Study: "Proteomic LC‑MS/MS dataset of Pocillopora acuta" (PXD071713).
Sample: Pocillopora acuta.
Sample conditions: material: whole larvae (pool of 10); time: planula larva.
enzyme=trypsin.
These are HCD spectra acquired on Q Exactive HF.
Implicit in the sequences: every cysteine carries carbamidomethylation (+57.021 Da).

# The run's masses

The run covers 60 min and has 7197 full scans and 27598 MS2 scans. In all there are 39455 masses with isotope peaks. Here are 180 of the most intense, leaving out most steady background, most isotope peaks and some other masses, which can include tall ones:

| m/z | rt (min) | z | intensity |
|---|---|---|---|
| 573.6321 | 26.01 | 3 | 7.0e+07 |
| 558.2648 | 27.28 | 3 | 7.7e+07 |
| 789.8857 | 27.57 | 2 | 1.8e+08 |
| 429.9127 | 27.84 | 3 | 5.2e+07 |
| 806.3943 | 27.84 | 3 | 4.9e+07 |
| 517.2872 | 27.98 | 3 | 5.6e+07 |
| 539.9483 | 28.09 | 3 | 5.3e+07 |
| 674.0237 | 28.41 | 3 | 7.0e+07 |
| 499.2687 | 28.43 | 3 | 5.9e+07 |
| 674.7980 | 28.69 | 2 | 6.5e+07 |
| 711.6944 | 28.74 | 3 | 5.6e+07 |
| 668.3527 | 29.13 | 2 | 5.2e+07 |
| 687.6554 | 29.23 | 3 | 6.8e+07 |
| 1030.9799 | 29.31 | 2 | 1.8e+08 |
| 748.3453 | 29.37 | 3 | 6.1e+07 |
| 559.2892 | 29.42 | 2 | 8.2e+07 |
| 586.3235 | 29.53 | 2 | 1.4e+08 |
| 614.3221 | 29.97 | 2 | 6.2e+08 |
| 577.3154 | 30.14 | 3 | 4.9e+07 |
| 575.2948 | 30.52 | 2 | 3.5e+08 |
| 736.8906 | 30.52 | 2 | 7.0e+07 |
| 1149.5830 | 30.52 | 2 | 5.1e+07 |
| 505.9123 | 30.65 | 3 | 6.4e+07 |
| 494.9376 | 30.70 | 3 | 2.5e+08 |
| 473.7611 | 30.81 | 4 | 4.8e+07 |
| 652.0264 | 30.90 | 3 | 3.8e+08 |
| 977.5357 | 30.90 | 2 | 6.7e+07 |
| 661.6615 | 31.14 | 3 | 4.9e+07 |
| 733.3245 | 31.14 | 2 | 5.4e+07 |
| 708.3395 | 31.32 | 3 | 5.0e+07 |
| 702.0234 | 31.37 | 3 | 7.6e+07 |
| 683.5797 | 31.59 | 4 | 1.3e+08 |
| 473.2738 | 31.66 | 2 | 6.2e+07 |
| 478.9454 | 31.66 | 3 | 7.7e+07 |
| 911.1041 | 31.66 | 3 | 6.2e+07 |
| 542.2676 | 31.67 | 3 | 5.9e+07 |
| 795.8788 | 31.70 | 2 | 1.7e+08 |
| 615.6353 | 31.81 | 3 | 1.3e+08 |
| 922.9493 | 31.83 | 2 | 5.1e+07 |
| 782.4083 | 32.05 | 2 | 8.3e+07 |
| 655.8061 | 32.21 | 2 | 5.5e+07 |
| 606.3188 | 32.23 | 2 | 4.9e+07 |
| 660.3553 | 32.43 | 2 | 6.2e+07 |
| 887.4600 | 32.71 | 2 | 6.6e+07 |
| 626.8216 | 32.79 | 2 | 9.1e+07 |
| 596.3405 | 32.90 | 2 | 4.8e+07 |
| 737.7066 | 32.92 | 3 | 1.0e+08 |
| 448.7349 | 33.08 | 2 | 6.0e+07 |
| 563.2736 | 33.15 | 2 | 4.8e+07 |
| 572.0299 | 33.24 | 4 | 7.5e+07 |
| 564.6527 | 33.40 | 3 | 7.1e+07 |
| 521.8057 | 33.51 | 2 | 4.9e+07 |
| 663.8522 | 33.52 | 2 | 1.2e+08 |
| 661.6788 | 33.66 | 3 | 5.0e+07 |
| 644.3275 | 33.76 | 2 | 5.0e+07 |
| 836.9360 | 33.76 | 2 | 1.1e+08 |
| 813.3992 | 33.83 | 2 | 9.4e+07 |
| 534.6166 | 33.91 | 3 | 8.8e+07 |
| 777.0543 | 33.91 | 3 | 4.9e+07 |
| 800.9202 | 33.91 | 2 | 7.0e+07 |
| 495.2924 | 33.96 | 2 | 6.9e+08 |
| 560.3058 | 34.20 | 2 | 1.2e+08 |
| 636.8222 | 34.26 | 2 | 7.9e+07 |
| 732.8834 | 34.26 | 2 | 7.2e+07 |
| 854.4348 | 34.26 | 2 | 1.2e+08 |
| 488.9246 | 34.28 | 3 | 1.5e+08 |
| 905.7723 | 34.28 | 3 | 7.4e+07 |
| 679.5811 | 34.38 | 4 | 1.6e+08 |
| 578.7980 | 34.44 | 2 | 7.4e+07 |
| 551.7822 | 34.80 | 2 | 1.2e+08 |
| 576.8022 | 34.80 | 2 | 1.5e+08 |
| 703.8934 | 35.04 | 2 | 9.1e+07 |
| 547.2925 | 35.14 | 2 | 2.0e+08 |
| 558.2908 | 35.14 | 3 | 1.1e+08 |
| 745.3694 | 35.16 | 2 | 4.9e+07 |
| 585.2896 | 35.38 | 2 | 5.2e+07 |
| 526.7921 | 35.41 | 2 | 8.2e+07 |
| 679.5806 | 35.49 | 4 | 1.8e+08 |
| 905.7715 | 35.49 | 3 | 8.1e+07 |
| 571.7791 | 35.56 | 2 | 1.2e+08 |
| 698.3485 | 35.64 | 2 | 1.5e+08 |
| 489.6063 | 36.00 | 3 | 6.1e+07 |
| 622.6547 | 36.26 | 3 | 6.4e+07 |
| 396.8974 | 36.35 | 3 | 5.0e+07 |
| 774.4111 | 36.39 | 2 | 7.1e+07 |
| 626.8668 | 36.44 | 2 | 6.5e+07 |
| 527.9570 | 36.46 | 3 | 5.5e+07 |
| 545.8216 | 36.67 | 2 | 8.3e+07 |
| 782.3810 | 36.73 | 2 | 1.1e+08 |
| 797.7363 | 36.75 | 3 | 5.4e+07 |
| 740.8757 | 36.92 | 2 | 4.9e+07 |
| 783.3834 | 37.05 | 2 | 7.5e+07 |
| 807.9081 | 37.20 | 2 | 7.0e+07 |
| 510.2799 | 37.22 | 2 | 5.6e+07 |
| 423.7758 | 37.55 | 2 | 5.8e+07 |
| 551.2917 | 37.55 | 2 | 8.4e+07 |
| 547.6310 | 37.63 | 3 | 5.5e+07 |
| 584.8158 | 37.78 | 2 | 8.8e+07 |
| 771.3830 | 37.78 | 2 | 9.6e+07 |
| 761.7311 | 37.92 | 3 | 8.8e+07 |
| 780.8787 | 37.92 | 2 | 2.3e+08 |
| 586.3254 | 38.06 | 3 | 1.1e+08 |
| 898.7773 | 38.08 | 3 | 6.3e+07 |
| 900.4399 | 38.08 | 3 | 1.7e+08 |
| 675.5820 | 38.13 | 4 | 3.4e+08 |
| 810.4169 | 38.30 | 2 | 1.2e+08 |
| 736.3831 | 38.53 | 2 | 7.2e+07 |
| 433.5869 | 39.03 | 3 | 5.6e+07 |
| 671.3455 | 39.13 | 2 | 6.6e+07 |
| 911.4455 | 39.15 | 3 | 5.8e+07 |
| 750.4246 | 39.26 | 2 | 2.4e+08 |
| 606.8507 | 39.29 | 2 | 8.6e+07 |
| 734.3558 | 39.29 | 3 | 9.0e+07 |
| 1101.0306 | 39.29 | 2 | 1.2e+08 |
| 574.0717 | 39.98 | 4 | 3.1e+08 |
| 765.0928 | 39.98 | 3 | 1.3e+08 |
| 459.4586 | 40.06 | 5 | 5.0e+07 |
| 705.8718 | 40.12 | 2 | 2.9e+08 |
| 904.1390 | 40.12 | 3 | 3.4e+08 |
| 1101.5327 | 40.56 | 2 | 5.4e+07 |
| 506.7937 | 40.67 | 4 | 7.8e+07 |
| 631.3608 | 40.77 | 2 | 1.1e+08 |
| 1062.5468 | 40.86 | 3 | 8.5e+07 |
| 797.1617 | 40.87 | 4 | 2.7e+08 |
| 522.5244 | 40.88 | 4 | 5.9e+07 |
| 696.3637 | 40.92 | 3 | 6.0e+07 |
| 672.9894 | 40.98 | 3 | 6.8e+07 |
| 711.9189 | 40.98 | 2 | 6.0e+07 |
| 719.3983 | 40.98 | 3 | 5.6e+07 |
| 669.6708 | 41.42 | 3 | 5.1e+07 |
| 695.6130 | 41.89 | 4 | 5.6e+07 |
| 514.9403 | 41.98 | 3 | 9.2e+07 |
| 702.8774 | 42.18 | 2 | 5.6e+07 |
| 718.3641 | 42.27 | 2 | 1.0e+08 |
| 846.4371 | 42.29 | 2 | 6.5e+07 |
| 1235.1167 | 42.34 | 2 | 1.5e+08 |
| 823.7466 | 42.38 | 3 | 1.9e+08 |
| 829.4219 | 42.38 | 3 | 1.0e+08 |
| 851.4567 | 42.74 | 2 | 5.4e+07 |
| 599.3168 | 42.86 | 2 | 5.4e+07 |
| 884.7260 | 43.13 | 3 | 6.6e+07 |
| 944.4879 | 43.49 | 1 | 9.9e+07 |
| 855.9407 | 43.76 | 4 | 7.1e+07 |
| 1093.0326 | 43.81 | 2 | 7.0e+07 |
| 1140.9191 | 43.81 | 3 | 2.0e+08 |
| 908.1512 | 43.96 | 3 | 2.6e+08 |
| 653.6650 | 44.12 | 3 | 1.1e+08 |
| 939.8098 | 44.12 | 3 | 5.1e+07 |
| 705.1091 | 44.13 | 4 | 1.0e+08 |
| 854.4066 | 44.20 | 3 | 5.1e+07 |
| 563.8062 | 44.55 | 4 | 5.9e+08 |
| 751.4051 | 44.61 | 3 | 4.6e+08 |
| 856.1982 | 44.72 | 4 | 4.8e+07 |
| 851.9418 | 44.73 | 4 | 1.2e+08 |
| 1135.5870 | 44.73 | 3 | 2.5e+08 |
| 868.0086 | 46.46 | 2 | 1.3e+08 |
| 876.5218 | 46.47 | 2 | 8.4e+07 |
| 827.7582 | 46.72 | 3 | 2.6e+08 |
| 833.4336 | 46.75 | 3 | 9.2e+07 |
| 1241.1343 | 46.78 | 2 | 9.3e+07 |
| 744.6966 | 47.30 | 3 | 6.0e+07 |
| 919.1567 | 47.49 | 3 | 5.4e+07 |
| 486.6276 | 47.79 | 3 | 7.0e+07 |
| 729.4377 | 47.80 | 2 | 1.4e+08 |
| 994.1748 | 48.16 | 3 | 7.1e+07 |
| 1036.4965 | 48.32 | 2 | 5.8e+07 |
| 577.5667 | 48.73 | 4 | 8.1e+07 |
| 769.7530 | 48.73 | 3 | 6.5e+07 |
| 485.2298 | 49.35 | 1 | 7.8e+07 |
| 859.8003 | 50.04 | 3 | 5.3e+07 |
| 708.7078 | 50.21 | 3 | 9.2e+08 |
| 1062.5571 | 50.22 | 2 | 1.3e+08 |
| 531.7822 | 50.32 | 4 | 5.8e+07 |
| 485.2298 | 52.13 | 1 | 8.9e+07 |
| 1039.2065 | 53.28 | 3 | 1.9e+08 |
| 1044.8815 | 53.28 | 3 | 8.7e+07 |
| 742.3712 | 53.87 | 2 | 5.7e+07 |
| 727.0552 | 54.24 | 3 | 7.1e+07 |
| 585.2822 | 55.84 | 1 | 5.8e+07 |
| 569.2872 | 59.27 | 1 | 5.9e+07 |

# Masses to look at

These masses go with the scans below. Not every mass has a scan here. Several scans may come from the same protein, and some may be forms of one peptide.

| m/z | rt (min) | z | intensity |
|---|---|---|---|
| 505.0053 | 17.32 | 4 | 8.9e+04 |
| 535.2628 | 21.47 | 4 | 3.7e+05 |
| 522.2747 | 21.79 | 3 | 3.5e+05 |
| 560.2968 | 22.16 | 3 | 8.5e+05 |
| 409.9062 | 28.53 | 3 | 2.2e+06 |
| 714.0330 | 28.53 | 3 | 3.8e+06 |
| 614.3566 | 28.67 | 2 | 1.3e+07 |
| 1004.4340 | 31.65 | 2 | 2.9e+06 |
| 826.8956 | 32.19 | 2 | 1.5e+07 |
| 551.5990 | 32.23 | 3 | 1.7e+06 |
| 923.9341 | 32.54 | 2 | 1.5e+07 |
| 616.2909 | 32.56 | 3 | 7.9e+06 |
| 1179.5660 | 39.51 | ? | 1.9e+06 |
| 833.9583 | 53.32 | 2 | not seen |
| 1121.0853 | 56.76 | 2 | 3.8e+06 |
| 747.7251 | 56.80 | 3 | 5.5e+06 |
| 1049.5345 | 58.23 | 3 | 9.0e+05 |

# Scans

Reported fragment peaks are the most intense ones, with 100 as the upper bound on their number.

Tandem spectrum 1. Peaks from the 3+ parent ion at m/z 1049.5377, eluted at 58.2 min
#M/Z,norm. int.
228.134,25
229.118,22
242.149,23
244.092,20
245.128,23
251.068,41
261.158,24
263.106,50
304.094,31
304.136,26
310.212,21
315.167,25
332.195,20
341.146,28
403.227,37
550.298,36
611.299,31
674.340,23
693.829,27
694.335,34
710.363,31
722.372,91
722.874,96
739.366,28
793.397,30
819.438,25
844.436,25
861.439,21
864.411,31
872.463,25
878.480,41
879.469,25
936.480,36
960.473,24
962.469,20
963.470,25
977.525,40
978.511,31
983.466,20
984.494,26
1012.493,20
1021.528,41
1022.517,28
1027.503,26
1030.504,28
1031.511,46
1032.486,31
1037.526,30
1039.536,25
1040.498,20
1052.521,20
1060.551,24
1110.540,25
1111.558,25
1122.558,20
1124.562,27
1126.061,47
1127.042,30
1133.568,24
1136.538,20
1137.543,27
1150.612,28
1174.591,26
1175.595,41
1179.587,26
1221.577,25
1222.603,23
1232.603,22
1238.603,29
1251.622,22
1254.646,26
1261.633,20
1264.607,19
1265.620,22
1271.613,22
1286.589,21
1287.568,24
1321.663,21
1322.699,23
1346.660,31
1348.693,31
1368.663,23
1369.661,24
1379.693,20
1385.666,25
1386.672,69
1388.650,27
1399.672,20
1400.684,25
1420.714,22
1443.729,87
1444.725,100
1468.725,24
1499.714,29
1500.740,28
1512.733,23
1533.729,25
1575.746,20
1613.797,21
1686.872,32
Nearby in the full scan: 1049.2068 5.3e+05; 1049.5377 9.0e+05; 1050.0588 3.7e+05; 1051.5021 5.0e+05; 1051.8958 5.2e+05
Likeliest peptide: no reliable match

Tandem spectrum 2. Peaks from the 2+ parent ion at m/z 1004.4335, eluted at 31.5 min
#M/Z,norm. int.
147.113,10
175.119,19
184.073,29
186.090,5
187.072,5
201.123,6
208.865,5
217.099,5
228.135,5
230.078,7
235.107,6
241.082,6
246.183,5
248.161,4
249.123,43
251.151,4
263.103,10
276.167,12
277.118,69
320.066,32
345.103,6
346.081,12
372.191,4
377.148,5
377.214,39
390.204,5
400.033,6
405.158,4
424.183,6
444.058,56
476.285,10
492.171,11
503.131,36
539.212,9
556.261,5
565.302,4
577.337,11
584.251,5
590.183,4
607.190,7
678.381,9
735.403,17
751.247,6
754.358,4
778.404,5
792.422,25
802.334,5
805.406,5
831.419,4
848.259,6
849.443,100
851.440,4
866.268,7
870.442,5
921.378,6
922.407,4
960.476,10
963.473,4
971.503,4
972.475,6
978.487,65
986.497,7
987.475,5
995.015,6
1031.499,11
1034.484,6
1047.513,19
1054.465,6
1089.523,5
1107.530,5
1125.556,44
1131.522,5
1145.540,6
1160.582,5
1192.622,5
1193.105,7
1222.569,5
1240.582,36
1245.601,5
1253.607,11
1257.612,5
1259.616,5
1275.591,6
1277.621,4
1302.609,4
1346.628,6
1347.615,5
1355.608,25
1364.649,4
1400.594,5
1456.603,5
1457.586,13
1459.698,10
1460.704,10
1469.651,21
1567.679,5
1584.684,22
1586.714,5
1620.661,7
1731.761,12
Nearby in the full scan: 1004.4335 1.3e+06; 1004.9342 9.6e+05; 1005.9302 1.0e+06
Likeliest peptide: FEFDNDDFEGGGTTVTTR (very high)
Annotated peaks: 175.119 = y1; 187.072 = int EG; 201.123 = int TV; 230.078 = int DN; 235.107 = int FD-28; 249.123 = a2; 263.103 = int FD; 276.167 = y2; 277.118 = b2; 345.103 = int DND; 377.148 = int FDN; 377.214 = y3; 424.183 = b3; 476.285 = y4; 492.171 = int FDND; 539.212 = b4; 577.337 = y5; 678.381 = y6; 735.403 = y7; 792.422 = y8; 849.443 = y9; 960.476 = y10-18; 978.487 = y10; 1125.556 = y11; 1222.569 = y12-18; 1240.582 = y12; 1355.608 = y13; 1469.651 = y14; 1584.684 = y15; 1731.761 = y16

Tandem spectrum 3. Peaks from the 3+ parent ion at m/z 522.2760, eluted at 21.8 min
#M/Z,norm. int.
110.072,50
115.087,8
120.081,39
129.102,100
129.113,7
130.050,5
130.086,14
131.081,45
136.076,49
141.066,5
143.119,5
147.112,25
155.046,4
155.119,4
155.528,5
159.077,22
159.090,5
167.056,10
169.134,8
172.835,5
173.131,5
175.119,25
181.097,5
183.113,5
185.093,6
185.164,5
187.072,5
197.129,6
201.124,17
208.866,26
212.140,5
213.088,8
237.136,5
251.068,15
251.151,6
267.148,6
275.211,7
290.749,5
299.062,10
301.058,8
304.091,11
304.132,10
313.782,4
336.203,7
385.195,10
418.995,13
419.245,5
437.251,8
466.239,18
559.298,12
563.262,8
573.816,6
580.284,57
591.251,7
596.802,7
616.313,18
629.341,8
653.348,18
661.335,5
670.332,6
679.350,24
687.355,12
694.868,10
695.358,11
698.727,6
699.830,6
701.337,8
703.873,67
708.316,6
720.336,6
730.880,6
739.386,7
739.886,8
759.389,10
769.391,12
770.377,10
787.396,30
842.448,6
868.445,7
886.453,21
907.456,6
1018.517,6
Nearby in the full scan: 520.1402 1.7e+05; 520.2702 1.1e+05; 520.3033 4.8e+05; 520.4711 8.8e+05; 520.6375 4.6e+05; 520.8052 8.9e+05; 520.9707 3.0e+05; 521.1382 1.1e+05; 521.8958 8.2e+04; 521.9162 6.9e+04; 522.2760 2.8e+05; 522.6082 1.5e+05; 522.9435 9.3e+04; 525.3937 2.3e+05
Likeliest peptide: SATLREEVVNYQR (very high)
Annotated peaks: 129.113 = Imm-R; 131.081 = a2; 136.076 = Imm-Y; 141.066 = b2-18; 159.077 = b2; 175.119 = y1; 385.195 = b7-18^2+; 466.239 = y3; 563.262 = y4-17; 580.284 = y4; 596.802 = y9^2+; 653.348 = y10^2+; 679.350 = y5; 694.868 = y11-18^2+; 695.358 = y11-17^2+; 703.873 = y11^2+; 730.880 = y12-17^2+; 739.386 = y12^2+; 739.886 = y12^2+ isotope; 769.391 = b7-18; 770.377 = b7-17; 787.396 = b7; 868.445 = b8-18; 886.453 = b8; 907.456 = y7

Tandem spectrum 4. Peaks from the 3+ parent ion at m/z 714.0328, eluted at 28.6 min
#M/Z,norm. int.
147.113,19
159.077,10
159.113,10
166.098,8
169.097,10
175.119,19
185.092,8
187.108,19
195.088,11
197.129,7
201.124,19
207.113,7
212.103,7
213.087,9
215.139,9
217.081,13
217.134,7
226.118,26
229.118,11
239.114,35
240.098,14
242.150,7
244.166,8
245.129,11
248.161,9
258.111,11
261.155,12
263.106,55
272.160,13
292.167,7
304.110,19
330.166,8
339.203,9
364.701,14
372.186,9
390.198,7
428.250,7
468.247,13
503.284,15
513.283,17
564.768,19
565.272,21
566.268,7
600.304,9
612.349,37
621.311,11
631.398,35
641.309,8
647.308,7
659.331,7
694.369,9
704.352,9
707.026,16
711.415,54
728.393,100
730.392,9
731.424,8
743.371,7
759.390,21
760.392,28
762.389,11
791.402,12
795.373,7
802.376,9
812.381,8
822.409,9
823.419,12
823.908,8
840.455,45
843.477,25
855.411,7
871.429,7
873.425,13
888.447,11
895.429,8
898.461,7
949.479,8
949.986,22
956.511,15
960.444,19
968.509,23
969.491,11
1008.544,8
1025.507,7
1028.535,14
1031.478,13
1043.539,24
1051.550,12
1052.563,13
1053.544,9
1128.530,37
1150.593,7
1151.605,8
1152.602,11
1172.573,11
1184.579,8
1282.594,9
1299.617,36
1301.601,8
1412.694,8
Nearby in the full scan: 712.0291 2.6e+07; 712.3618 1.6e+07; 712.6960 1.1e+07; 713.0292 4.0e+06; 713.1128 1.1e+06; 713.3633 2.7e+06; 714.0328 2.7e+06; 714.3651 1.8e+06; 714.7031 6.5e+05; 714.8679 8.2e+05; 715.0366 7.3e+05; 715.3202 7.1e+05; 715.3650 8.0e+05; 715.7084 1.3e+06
Likeliest peptide: QRLDVVEQESDIPQLENK (very high)
Annotated peaks: 147.113 = y1; 261.155 = y2; 339.203 = int IPQ; 364.701 = y6^2+; 372.186 = y3-18; 390.198 = y3; 468.247 = int PQLE; 503.284 = y4; 513.283 = b4; 612.349 = b5; 641.309 = b11-18^2+; 711.415 = b6; 728.393 = y6; 823.419 = b7-17; 840.455 = b7; 956.511 = y8; 968.509 = b8; 1025.507 = y9-18; 1043.539 = y9; 1172.573 = y10; 1184.579 = b10; 1282.594 = b11-17; 1299.617 = b11; 1412.694 = b12

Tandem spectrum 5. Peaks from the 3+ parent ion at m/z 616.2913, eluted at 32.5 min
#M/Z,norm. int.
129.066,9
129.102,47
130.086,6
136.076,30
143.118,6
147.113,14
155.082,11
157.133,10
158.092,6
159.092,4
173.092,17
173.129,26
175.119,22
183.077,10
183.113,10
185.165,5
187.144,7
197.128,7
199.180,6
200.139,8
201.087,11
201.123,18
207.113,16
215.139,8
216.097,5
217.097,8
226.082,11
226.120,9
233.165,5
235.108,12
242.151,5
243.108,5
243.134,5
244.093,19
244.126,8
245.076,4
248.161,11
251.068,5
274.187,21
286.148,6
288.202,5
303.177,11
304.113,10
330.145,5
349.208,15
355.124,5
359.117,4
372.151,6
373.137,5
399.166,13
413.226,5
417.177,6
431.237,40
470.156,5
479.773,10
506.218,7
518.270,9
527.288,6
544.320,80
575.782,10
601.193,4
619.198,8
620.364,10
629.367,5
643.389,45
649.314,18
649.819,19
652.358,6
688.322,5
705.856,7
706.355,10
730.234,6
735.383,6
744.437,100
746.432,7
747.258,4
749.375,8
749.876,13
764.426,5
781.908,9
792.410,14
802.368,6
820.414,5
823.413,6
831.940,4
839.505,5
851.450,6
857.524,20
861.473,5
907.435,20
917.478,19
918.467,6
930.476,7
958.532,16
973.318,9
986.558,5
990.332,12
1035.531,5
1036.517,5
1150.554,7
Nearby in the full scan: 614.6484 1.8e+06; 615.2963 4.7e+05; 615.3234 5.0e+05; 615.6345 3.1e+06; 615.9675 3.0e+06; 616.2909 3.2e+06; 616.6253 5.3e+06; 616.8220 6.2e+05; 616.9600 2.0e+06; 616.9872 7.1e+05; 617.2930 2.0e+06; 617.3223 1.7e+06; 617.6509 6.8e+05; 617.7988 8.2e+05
Likeliest peptide: GANEDMENELTVLQQR (very high)
Annotated peaks: 129.066 = b2; 158.092 = y1-17; 175.119 = y1; 226.082 = b3-17; 243.108 = b3; 286.148 = y2-17; 303.177 = y2; 355.124 = b4-17; 359.117 = int NED; 372.151 = b4; 373.137 = int ENE; 413.226 = y3-18; 431.237 = y3; 470.156 = b5-17; 527.288 = y4-17; 544.320 = y4; 601.193 = b6-17; 643.389 = y5; 730.234 = b7-17; 744.437 = y6; 747.258 = b7; 839.505 = y7-18; 857.524 = y7; 973.318 = b9-17; 986.558 = y8
Probably mixed in: EAFSLFDKDGDGTITTK (3+, m/z 615.64): 147.113 = y1; 201.087 = b2; 248.161 = y2; 349.208 = y3; 620.364 = y6; 792.410 = y8; 907.435 = y9; 1035.531 = y10; 1150.554 = y11

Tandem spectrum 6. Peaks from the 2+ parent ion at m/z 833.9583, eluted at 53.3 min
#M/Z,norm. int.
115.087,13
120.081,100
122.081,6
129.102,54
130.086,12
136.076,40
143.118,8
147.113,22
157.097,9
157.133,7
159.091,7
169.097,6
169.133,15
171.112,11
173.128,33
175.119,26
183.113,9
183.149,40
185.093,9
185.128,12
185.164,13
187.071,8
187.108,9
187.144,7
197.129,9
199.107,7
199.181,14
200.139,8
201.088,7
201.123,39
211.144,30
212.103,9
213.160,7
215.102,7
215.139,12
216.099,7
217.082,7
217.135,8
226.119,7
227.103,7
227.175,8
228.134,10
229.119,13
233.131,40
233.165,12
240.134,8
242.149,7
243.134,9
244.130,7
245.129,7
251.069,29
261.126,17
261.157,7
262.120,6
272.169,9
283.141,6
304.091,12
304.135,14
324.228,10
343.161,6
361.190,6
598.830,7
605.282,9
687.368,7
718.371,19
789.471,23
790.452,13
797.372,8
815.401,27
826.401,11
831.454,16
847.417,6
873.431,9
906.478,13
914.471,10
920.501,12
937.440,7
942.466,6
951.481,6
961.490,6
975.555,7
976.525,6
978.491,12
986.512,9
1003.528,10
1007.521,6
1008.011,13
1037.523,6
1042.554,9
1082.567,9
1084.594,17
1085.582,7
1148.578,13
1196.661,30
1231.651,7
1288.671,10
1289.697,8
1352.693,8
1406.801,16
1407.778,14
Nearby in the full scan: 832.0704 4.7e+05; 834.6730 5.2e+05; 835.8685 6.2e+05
Likeliest peptide: M(+15.99)LPIPLITFDLYSK (high)
Annotated peaks: 120.081 = Imm-F; 129.102 = y1-18; 130.086 = y1-17; 136.076 = Imm-Y; 147.113 = y1; 197.129 = b2-64; 233.131 = a2; 261.126 = b2; 324.228 = int LPI; 598.830 = y10^2+; 687.368 = int PLITFD; 873.431 = y7; 986.512 = y8; 1082.567 = y9-17; 1196.661 = y10; 1406.801 = y12

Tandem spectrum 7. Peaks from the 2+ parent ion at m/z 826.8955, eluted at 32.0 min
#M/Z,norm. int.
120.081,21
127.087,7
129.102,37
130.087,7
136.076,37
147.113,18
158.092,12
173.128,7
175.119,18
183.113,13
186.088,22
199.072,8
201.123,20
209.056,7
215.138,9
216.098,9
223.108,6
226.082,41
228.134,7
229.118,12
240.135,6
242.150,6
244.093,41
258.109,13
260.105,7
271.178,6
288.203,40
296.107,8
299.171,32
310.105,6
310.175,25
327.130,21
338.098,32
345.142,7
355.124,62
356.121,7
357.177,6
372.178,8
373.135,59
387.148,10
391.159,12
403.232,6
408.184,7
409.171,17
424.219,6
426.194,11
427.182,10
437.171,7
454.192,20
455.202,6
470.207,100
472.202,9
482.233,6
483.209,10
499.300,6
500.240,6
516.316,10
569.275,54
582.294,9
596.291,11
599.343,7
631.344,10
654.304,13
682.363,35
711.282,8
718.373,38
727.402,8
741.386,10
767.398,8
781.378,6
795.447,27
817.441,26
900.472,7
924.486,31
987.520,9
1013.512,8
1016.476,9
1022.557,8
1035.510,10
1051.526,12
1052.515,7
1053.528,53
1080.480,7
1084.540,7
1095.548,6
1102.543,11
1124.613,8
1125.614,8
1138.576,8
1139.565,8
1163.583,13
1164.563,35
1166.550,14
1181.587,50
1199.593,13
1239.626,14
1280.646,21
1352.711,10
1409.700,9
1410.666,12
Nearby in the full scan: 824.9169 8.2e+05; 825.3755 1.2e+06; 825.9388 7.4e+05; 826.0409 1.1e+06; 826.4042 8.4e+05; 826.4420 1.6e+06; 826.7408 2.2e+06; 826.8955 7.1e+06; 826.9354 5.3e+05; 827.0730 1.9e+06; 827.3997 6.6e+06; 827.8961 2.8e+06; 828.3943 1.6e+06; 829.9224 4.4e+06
Likeliest peptide: ENEVQEELLVCYK (very high)
Annotated peaks: 129.102 = y1-18; 130.087 = y1-17; 136.076 = Imm-Y; 147.113 = y1; 201.123 = int EV-28; 216.098 = a2; 226.082 = b2-18; 228.134 = int VQ; 229.118 = int EV; 244.093 = b2; 258.109 = int QE; 260.105 = int VC; 310.175 = y2; 345.142 = a3; 355.124 = b3-18; 357.177 = int EVQ; 372.178 = int EEL; 373.135 = b3; 387.148 = int QEE; 454.192 = b4-18; 470.207 = y3; 472.202 = b4; 569.275 = y4; 582.294 = y9-18^2+; 682.363 = y5; 795.447 = y6; 924.486 = y7; 1035.510 = y8-18; 1053.528 = y8; 1163.583 = y9-18; 1164.563 = y9-17; 1166.550 = b10-17; 1181.587 = y9; 1280.646 = y10; 1409.700 = y11

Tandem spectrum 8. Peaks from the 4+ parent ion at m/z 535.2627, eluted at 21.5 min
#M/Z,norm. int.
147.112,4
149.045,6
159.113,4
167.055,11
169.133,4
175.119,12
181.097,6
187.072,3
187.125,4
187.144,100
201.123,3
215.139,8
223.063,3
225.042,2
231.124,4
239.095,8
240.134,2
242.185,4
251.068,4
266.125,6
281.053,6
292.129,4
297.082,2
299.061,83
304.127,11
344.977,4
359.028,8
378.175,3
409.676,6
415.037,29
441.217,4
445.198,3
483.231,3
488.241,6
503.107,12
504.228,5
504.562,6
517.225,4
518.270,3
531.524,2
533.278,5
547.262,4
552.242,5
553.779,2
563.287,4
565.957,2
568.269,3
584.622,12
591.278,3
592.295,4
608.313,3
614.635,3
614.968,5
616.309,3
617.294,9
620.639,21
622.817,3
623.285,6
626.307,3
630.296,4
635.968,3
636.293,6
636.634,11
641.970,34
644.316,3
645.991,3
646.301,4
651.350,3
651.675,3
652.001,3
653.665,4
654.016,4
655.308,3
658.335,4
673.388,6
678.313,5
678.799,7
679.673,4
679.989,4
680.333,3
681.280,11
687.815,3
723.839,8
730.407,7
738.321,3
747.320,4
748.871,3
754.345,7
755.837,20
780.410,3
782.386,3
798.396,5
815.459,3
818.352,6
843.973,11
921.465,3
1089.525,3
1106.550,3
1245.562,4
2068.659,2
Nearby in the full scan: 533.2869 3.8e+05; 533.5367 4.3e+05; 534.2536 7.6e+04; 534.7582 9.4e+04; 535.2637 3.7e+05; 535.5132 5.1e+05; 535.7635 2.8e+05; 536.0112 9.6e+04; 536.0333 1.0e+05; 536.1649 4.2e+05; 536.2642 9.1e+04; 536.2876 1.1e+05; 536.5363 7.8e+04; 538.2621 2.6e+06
Likeliest peptide: TIGDLKHQLENAHETM(+15.99)ER (very high)
Annotated peaks: 175.119 = y1; 187.144 = a2; 215.139 = b2; 409.676 = y6^2+; 445.198 = y7^2+; 504.228 = y12^3+; 504.562 = y12^3+ isotope; 552.242 = y4; 563.287 = b15^3+; 584.622 = y14^3+; 591.278 = y10-64^2+; 623.285 = y10^2+; 641.970 = y16^3+; 655.308 = b17^3+; 678.313 = y11-18^2+; 678.799 = y11-17^2+; 679.673 = y17^3+; 681.280 = y5; 723.839 = y12-64^2+; 747.320 = y12-17^2+; 754.345 = y6-64; 755.837 = y12^2+; 818.352 = y6; 1245.562 = y10

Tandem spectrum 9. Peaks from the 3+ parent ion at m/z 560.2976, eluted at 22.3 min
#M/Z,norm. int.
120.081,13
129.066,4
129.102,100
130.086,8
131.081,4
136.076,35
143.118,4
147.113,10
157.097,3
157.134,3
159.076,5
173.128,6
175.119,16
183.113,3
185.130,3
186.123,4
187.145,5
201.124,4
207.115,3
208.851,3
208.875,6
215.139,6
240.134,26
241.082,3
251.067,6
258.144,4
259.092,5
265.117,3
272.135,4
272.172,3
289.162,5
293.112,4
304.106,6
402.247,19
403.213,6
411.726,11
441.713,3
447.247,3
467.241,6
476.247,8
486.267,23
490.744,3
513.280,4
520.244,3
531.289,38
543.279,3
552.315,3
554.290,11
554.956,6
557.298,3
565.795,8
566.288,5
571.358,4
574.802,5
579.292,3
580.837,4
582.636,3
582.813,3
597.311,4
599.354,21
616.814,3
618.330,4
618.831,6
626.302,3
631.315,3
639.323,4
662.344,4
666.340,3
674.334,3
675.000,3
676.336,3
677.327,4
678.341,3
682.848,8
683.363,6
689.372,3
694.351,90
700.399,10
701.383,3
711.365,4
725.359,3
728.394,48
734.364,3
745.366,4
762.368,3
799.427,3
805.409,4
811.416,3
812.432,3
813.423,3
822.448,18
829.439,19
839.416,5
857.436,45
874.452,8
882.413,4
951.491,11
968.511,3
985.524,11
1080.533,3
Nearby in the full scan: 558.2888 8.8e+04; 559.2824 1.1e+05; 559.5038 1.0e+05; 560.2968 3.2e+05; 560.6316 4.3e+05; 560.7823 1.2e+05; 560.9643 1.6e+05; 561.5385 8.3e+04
Likeliest peptide: RLSELEEKYEINR (very high)
Annotated peaks: 136.076 = Imm-Y; 173.128 = int LS-28; 175.119 = y1; 183.113 = int LS-18; 201.124 = int LS; 240.134 = int EK-18; 241.082 = int EE-18; 258.144 = int EK; 259.092 = int EE; 265.117 = int YE-28; 272.135 = y2-17; 289.162 = y2; 293.112 = int YE; 402.247 = y3; 403.213 = y6-17^2+; 411.726 = y6^2+; 467.241 = y7-18^2+; 476.247 = y7^2+; 486.267 = b4; 513.280 = y4-18; 520.244 = int YEIN; 531.289 = y4; 554.290 = p-18^3+; 565.795 = b9-18^2+; 566.288 = b9-17^2+; 571.358 = a5; 574.802 = b9^2+; 597.311 = y9^2+; 599.354 = b5; 639.323 = b10^2+; 676.336 = y5-18; 677.327 = y5-17; 694.351 = y5; 700.399 = a6; 711.365 = b6-17; 728.394 = b6; 822.448 = y6; 829.439 = a7; 857.436 = b7; 951.491 = y7; 968.511 = b8-17; 985.524 = b8; 1080.533 = y8

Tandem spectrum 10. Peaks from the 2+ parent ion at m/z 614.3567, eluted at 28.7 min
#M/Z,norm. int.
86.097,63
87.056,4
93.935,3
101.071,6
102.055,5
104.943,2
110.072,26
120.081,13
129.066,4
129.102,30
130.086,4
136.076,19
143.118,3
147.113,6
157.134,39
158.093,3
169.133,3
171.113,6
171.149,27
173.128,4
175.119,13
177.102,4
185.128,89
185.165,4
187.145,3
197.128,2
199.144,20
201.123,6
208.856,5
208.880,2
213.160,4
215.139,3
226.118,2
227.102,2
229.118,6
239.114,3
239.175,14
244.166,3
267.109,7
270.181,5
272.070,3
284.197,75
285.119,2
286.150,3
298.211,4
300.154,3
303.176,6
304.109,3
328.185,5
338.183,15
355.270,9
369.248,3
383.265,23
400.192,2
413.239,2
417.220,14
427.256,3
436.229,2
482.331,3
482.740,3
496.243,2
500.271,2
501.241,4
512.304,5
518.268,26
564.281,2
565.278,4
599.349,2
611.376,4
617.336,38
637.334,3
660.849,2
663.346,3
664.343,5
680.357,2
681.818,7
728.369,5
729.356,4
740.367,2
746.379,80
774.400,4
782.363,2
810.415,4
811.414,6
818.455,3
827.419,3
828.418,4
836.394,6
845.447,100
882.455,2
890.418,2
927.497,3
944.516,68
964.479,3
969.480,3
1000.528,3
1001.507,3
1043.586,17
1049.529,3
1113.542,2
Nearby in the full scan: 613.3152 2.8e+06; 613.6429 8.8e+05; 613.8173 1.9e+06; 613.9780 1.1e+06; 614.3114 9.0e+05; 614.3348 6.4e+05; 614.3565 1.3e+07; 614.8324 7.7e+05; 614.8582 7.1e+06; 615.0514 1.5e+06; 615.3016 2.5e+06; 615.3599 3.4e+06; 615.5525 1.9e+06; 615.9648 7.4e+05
Likeliest peptide: ALVVVEVTNQR (very high)
Annotated peaks: 86.097 = Imm-L/I; 87.056 = Imm-N; 101.071 = Imm-Q; 102.055 = Imm-E; 157.134 = a2; 158.093 = y1-17; 171.149 = int VV-28; 173.128 = int VT-28; 175.119 = y1; 185.128 = b2; 185.165 = int LV-28; 199.144 = int VV; 201.123 = int VT; 213.160 = int LV; 229.118 = int VE; 284.197 = b3; 286.150 = y2-17; 298.211 = int VVV; 303.176 = y2; 328.185 = int VVE; 355.270 = a4; 383.265 = b4; 400.192 = y3-17; 417.220 = y3; 427.256 = int VVVE; 482.331 = b5; 501.241 = y4-17; 518.268 = y4; 611.376 = b6; 617.336 = y5; 728.369 = y6-18; 729.356 = y6-17; 746.379 = y6; 828.418 = y7-17; 845.447 = y7; 927.497 = y8-17; 944.516 = y8; 1043.586 = y9

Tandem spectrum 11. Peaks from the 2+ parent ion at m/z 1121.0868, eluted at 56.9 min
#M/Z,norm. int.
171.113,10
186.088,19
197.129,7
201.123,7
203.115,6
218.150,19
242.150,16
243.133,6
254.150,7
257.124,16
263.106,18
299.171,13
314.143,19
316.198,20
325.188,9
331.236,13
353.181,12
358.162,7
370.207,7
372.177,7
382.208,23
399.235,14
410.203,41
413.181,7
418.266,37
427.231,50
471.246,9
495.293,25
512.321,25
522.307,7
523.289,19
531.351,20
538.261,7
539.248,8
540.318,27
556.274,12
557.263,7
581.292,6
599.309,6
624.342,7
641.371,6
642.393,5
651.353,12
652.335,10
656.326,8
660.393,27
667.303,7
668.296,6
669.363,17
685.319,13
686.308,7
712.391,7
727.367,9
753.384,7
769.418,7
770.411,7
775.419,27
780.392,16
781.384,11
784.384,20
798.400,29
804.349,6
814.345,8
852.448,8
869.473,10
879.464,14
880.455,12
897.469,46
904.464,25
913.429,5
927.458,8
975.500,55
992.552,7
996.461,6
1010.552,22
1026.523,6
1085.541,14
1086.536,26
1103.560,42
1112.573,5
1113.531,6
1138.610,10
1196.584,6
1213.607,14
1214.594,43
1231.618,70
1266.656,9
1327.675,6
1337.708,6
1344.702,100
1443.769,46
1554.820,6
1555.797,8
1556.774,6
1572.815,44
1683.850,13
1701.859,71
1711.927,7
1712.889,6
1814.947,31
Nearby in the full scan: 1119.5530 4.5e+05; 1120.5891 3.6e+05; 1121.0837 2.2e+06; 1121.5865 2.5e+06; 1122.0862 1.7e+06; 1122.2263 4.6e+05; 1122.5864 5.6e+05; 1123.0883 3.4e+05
Likeliest peptide: LGAGQIEEVIQQAEDELSLAK (very high)
Annotated peaks: 171.113 = b2; 186.088 = int GQ; 201.123 = y2-17; 218.150 = y2; 242.150 = b3; 243.133 = int IE; 257.124 = int QQ; 299.171 = b4; 331.236 = y3; 358.162 = int EEV; 370.207 = int IQQ; 372.177 = int IEE; 399.235 = a5; 410.203 = b5-17; 418.266 = y4; 427.231 = b5; 471.246 = int IEEV; 512.321 = a6; 522.307 = b6-18; 523.289 = b6-17; 531.351 = y5; 540.318 = b6; 651.353 = b7-18; 652.335 = b7-17; 660.393 = y6; 669.363 = b7; 775.419 = y7; 780.392 = b8-18; 798.400 = b8; 869.473 = a9; 879.464 = b9-18; 897.469 = b9; 904.464 = y8; 975.500 = y9; 1010.552 = b10; 1085.541 = y10-18; 1086.536 = y10-17; 1103.560 = y10; 1112.573 = p-17^2+; 1138.610 = b11; 1213.607 = y11-18; 1214.594 = y11-17; 1231.618 = y11; 1327.675 = y12-17; 1337.708 = b13; 1344.702 = y12; 1443.769 = y13; 1555.797 = y14-17; 1572.815 = y14; 1683.850 = y15-18; 1701.859 = y15; 1814.947 = y16

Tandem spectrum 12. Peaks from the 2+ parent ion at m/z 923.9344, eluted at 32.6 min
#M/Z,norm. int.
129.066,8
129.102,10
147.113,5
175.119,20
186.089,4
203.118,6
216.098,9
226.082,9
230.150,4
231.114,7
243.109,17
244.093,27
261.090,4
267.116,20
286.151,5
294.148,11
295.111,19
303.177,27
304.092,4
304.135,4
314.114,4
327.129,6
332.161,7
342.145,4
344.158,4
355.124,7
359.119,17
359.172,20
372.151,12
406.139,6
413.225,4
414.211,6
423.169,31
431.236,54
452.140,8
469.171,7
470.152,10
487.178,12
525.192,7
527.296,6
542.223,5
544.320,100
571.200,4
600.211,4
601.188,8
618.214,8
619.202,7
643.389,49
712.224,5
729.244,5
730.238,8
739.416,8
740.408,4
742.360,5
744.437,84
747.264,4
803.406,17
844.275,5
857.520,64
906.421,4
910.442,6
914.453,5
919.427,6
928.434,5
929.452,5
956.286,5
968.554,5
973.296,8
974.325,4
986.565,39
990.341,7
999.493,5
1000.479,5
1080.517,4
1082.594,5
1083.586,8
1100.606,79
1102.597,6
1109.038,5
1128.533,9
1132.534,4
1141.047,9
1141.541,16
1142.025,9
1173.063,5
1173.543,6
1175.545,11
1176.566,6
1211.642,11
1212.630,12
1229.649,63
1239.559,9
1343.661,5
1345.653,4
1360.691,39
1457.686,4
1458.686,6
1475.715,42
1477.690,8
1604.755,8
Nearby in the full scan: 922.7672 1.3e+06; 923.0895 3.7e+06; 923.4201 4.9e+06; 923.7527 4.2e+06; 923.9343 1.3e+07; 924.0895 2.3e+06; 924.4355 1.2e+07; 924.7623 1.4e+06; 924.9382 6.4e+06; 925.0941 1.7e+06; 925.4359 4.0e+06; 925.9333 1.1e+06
Same neutral mass as scan 5, at another charge and at about the same time. The peaks in common include scan 5's y1, y2, y3, y4, y5, y6, y7 and y8.
Likeliest peptide: GANEDMENELTVLQQR (very high)
Annotated peaks: 129.066 = b2; 175.119 = y1; 186.089 = int AN; 216.098 = int NE-28; 226.082 = b3-17; 243.109 = b3; 244.093 = int NE; 261.090 = int ME; 286.151 = y2-17; 303.177 = y2; 344.158 = a4; 355.124 = b4-17; 359.119 = int NED; 372.151 = b4; 413.225 = y3-18; 414.211 = y3-17; 431.236 = y3; 469.171 = b5-18; 470.152 = b5-17; 487.178 = b5; 527.296 = y4-17; 544.320 = y4; 600.211 = b6-18; 601.188 = b6-17; 618.214 = b6; 643.389 = y5; 729.244 = b7-18; 730.238 = b7-17; 744.437 = y6; 747.264 = b7; 844.275 = b8-17; 857.520 = y7; 968.554 = y8-18; 986.565 = y8; 990.341 = b9; 1082.594 = y9-18; 1083.586 = y9-17; 1100.606 = y9; 1211.642 = y10-18; 1212.630 = y10-17; 1229.649 = y10; 1343.661 = y11-17; 1360.691 = y11; 1458.686 = y12-17; 1475.715 = y12; 1604.755 = y13

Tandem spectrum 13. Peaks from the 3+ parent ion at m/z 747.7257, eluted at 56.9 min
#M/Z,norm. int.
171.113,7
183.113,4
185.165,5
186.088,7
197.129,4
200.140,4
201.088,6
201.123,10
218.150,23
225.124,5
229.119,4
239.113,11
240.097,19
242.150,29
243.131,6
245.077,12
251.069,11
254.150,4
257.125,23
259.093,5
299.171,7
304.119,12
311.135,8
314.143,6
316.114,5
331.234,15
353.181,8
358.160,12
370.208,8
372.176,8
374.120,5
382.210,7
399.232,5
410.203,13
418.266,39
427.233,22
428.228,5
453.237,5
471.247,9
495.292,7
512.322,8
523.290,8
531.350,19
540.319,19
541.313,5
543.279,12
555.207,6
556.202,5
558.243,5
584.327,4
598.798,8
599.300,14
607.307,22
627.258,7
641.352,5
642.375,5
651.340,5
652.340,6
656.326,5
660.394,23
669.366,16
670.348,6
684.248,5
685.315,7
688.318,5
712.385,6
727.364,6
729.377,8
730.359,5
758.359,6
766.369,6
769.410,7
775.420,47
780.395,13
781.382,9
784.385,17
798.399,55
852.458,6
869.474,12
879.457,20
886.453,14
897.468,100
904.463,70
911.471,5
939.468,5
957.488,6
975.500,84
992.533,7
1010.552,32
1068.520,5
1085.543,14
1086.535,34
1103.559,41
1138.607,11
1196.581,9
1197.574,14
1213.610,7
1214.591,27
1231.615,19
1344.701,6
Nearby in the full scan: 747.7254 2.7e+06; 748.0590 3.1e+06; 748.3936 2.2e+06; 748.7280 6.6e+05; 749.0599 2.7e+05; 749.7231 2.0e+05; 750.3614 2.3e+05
Same neutral mass as scan 11, in a different charge state and at about the same time. Recurring here: that scan's y5, y6, y7, y8, y9, y10, y11 and y12.
Likeliest peptide: LGAGQIEEVIQQAEDELSLAK (very high)
Annotated peaks: 171.113 = b2; 186.088 = int GQ; 200.140 = y2-18; 201.088 = int AE; 201.123 = y2-17; 218.150 = y2; 229.119 = int EV; 242.150 = b3; 245.077 = int ED; 257.125 = int QQ; 259.093 = int EE; 299.171 = b4; 316.114 = int AED; 331.234 = y3; 358.160 = int EEV; 370.208 = int IQQ; 372.176 = int IEE; 374.120 = int EDE; 399.232 = a5; 410.203 = b5-17; 418.266 = y4; 427.233 = b5; 471.247 = int IEEV; 512.322 = a6; 523.290 = b6-17; 531.350 = y5; 540.319 = b6; 543.279 = y10-18^2+; 607.307 = y11-18^2+; 651.340 = b7-18; 660.394 = y6; 775.420 = y7; 780.395 = b8-18; 798.399 = b8; 869.474 = a9; 879.457 = b9-18; 886.453 = y8-18; 897.468 = b9; 904.463 = y8; 957.488 = y9-18; 975.500 = y9; 992.533 = b10-18; 1010.552 = b10; 1085.543 = y10-18; 1086.535 = y10-17; 1103.559 = y10; 1138.607 = b11; 1213.610 = y11-18; 1214.591 = y11-17; 1231.615 = y11; 1344.701 = y12

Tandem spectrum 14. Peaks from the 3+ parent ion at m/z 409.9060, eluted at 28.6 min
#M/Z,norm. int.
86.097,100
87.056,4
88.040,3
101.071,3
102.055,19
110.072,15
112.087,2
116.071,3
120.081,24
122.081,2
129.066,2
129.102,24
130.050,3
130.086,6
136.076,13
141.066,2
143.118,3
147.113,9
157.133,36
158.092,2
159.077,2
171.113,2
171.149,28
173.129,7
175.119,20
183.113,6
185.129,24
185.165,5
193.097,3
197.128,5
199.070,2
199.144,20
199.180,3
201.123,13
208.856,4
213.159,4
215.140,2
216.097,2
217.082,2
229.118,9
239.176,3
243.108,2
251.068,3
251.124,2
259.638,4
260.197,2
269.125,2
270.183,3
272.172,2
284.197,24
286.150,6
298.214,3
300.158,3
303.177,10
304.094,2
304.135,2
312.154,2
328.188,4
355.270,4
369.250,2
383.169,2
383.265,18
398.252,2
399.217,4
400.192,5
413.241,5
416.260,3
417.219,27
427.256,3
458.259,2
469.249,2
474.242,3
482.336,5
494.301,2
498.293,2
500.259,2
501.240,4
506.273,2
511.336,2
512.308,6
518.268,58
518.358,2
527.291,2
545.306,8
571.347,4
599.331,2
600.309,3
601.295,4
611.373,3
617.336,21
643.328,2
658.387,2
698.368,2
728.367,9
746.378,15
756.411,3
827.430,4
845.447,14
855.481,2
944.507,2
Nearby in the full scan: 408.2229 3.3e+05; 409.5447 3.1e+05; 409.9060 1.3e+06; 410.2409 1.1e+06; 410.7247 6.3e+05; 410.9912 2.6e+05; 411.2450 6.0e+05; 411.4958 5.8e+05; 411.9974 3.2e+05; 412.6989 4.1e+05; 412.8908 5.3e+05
The same neutral mass as scan 10, in a different charge state and at about the same time. Shared peaks include scan 10's y1, y2, y3, y4, y5, y6, y7 and y8.
Likeliest peptide: ALVVVEVTNQR (very high)
Annotated peaks: 86.097 = Imm-L/I; 87.056 = Imm-N; 101.071 = Imm-Q; 102.055 = Imm-E; 112.087 = Imm-R-17; 157.133 = a2; 158.092 = y1-17; 171.149 = int VV-28; 173.129 = int VT-28; 175.119 = y1; 183.113 = int VT-18; 185.129 = b2; 185.165 = int LV-28; 199.144 = int VV; 201.123 = int VT; 213.159 = int LV; 216.097 = int TN; 229.118 = int VE; 243.108 = int NQ; 251.124 = y4-17^2+; 259.638 = y4^2+; 284.197 = b3; 286.150 = y2-17; 298.214 = int VVV; 303.177 = y2; 328.188 = int VVE; 355.270 = a4; 383.265 = b4; 400.192 = y3-17; 417.219 = y3; 427.256 = int VVVE; 482.336 = b5; 500.259 = y4-18; 501.240 = y4-17; 518.268 = y4; 599.331 = y5-18; 600.309 = y5-17; 611.373 = b6; 617.336 = y5; 728.367 = y6-18; 746.378 = y6; 827.430 = y7-18; 845.447 = y7; 944.507 = y8

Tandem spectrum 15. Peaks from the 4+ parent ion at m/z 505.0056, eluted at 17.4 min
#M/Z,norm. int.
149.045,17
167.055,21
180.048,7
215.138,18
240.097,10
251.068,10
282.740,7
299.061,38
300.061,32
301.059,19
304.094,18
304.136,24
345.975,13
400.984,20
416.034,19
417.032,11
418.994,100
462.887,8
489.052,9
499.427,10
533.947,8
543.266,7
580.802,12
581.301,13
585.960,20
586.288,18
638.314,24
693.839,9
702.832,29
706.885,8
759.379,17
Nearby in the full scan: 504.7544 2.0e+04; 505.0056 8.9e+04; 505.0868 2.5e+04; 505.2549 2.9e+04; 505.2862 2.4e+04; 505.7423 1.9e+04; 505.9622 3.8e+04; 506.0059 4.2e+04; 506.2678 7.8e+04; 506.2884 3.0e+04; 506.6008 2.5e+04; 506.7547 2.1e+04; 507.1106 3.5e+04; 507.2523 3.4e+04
Likeliest peptide: LEQQLEDSEREKENLR via the M+1 peak (high)
Annotated peaks: 215.138 = a2; 580.802 = y9^2+; 581.301 = y9^2+ isotope; 638.314 = y10^2+; 693.839 = y11-18^2+; 702.832 = y11^2+; 759.379 = y12^2+

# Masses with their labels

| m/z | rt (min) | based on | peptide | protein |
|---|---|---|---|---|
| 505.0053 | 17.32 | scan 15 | LEQQLEDSEREKENLR via the M+1 peak | Uncharacterized protein (A0A3M6T619) |
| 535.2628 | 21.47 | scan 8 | TIGDLKHQLENAHETM(+15.99)ER | Uncharacterized protein (A0A3M6T619) |
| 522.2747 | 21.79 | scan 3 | SATLREEVVNYQR | Uncharacterized protein (A0A3M6T619) |
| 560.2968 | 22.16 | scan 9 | RLSELEEKYEINR | Uncharacterized protein (A0A3M6T619) |
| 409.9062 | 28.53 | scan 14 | ALVVVEVTNQR | Uncharacterized protein (A0A3M6T619) |
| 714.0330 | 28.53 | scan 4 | QRLDVVEQESDIPQLENK | NADH dehydrogenase [ubiquinone] 1 alpha subcomplex subunit 5 (A0AAU9WHB3) |
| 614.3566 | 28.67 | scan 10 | ALVVVEVTNQR | Uncharacterized protein (A0A3M6T619) |
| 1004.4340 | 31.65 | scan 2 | FEFDNDDFEGGGTTVTTR | Uncharacterized protein (A0A3M6T619) |
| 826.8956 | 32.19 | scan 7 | ENEVQEELLVCYK | Uncharacterized protein (A0A3M6T619) |
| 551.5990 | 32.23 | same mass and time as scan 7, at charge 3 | ENEVQEELLVCYK | Uncharacterized protein (A0A3M6T619) |
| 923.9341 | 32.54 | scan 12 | GANEDMENELTVLQQR | Uncharacterized protein (A0A3M6T619) |
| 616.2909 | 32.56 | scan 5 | GANEDMENELTVLQQR | Uncharacterized protein (A0A3M6T619) |
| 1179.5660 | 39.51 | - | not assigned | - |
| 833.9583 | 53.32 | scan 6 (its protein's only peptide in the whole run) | M(+15.99)LPIPLITFDLYSK | Beta-chimaerin (A0A3M6TVU2) (rests on one peptide) |
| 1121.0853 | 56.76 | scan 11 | LGAGQIEEVIQQAEDELSLAK | NADH dehydrogenase [ubiquinone] 1 alpha subcomplex subunit 5 (A0AAU9WHB3) |
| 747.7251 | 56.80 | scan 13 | LGAGQIEEVIQQAEDELSLAK | NADH dehydrogenase [ubiquinone] 1 alpha subcomplex subunit 5 (A0AAU9WHB3) |
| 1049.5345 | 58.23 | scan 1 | not assigned | - |

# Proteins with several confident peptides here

- Scans 2, 3, 5, 7, 8, 9, 10, 12, 14 and 15: 8 peptides of Uncharacterized protein (pdam_00001018, A0A3M6T619, Pocillopora damicornis). These scans cover residues 2530-2560, 2572-2613, 2629-2639, 2645-2660 and 2753-2770 of its 2782 residues.
- Scans 4, 11 and 13: 2 peptides of NADH dehydrogenase [ubiquinone] 1 alpha subcomplex subunit 5 (PMEA_00005564, A0AAU9WHB3, Pocillopora meandrina). These scans cover residues 55-93 of its 116 residues.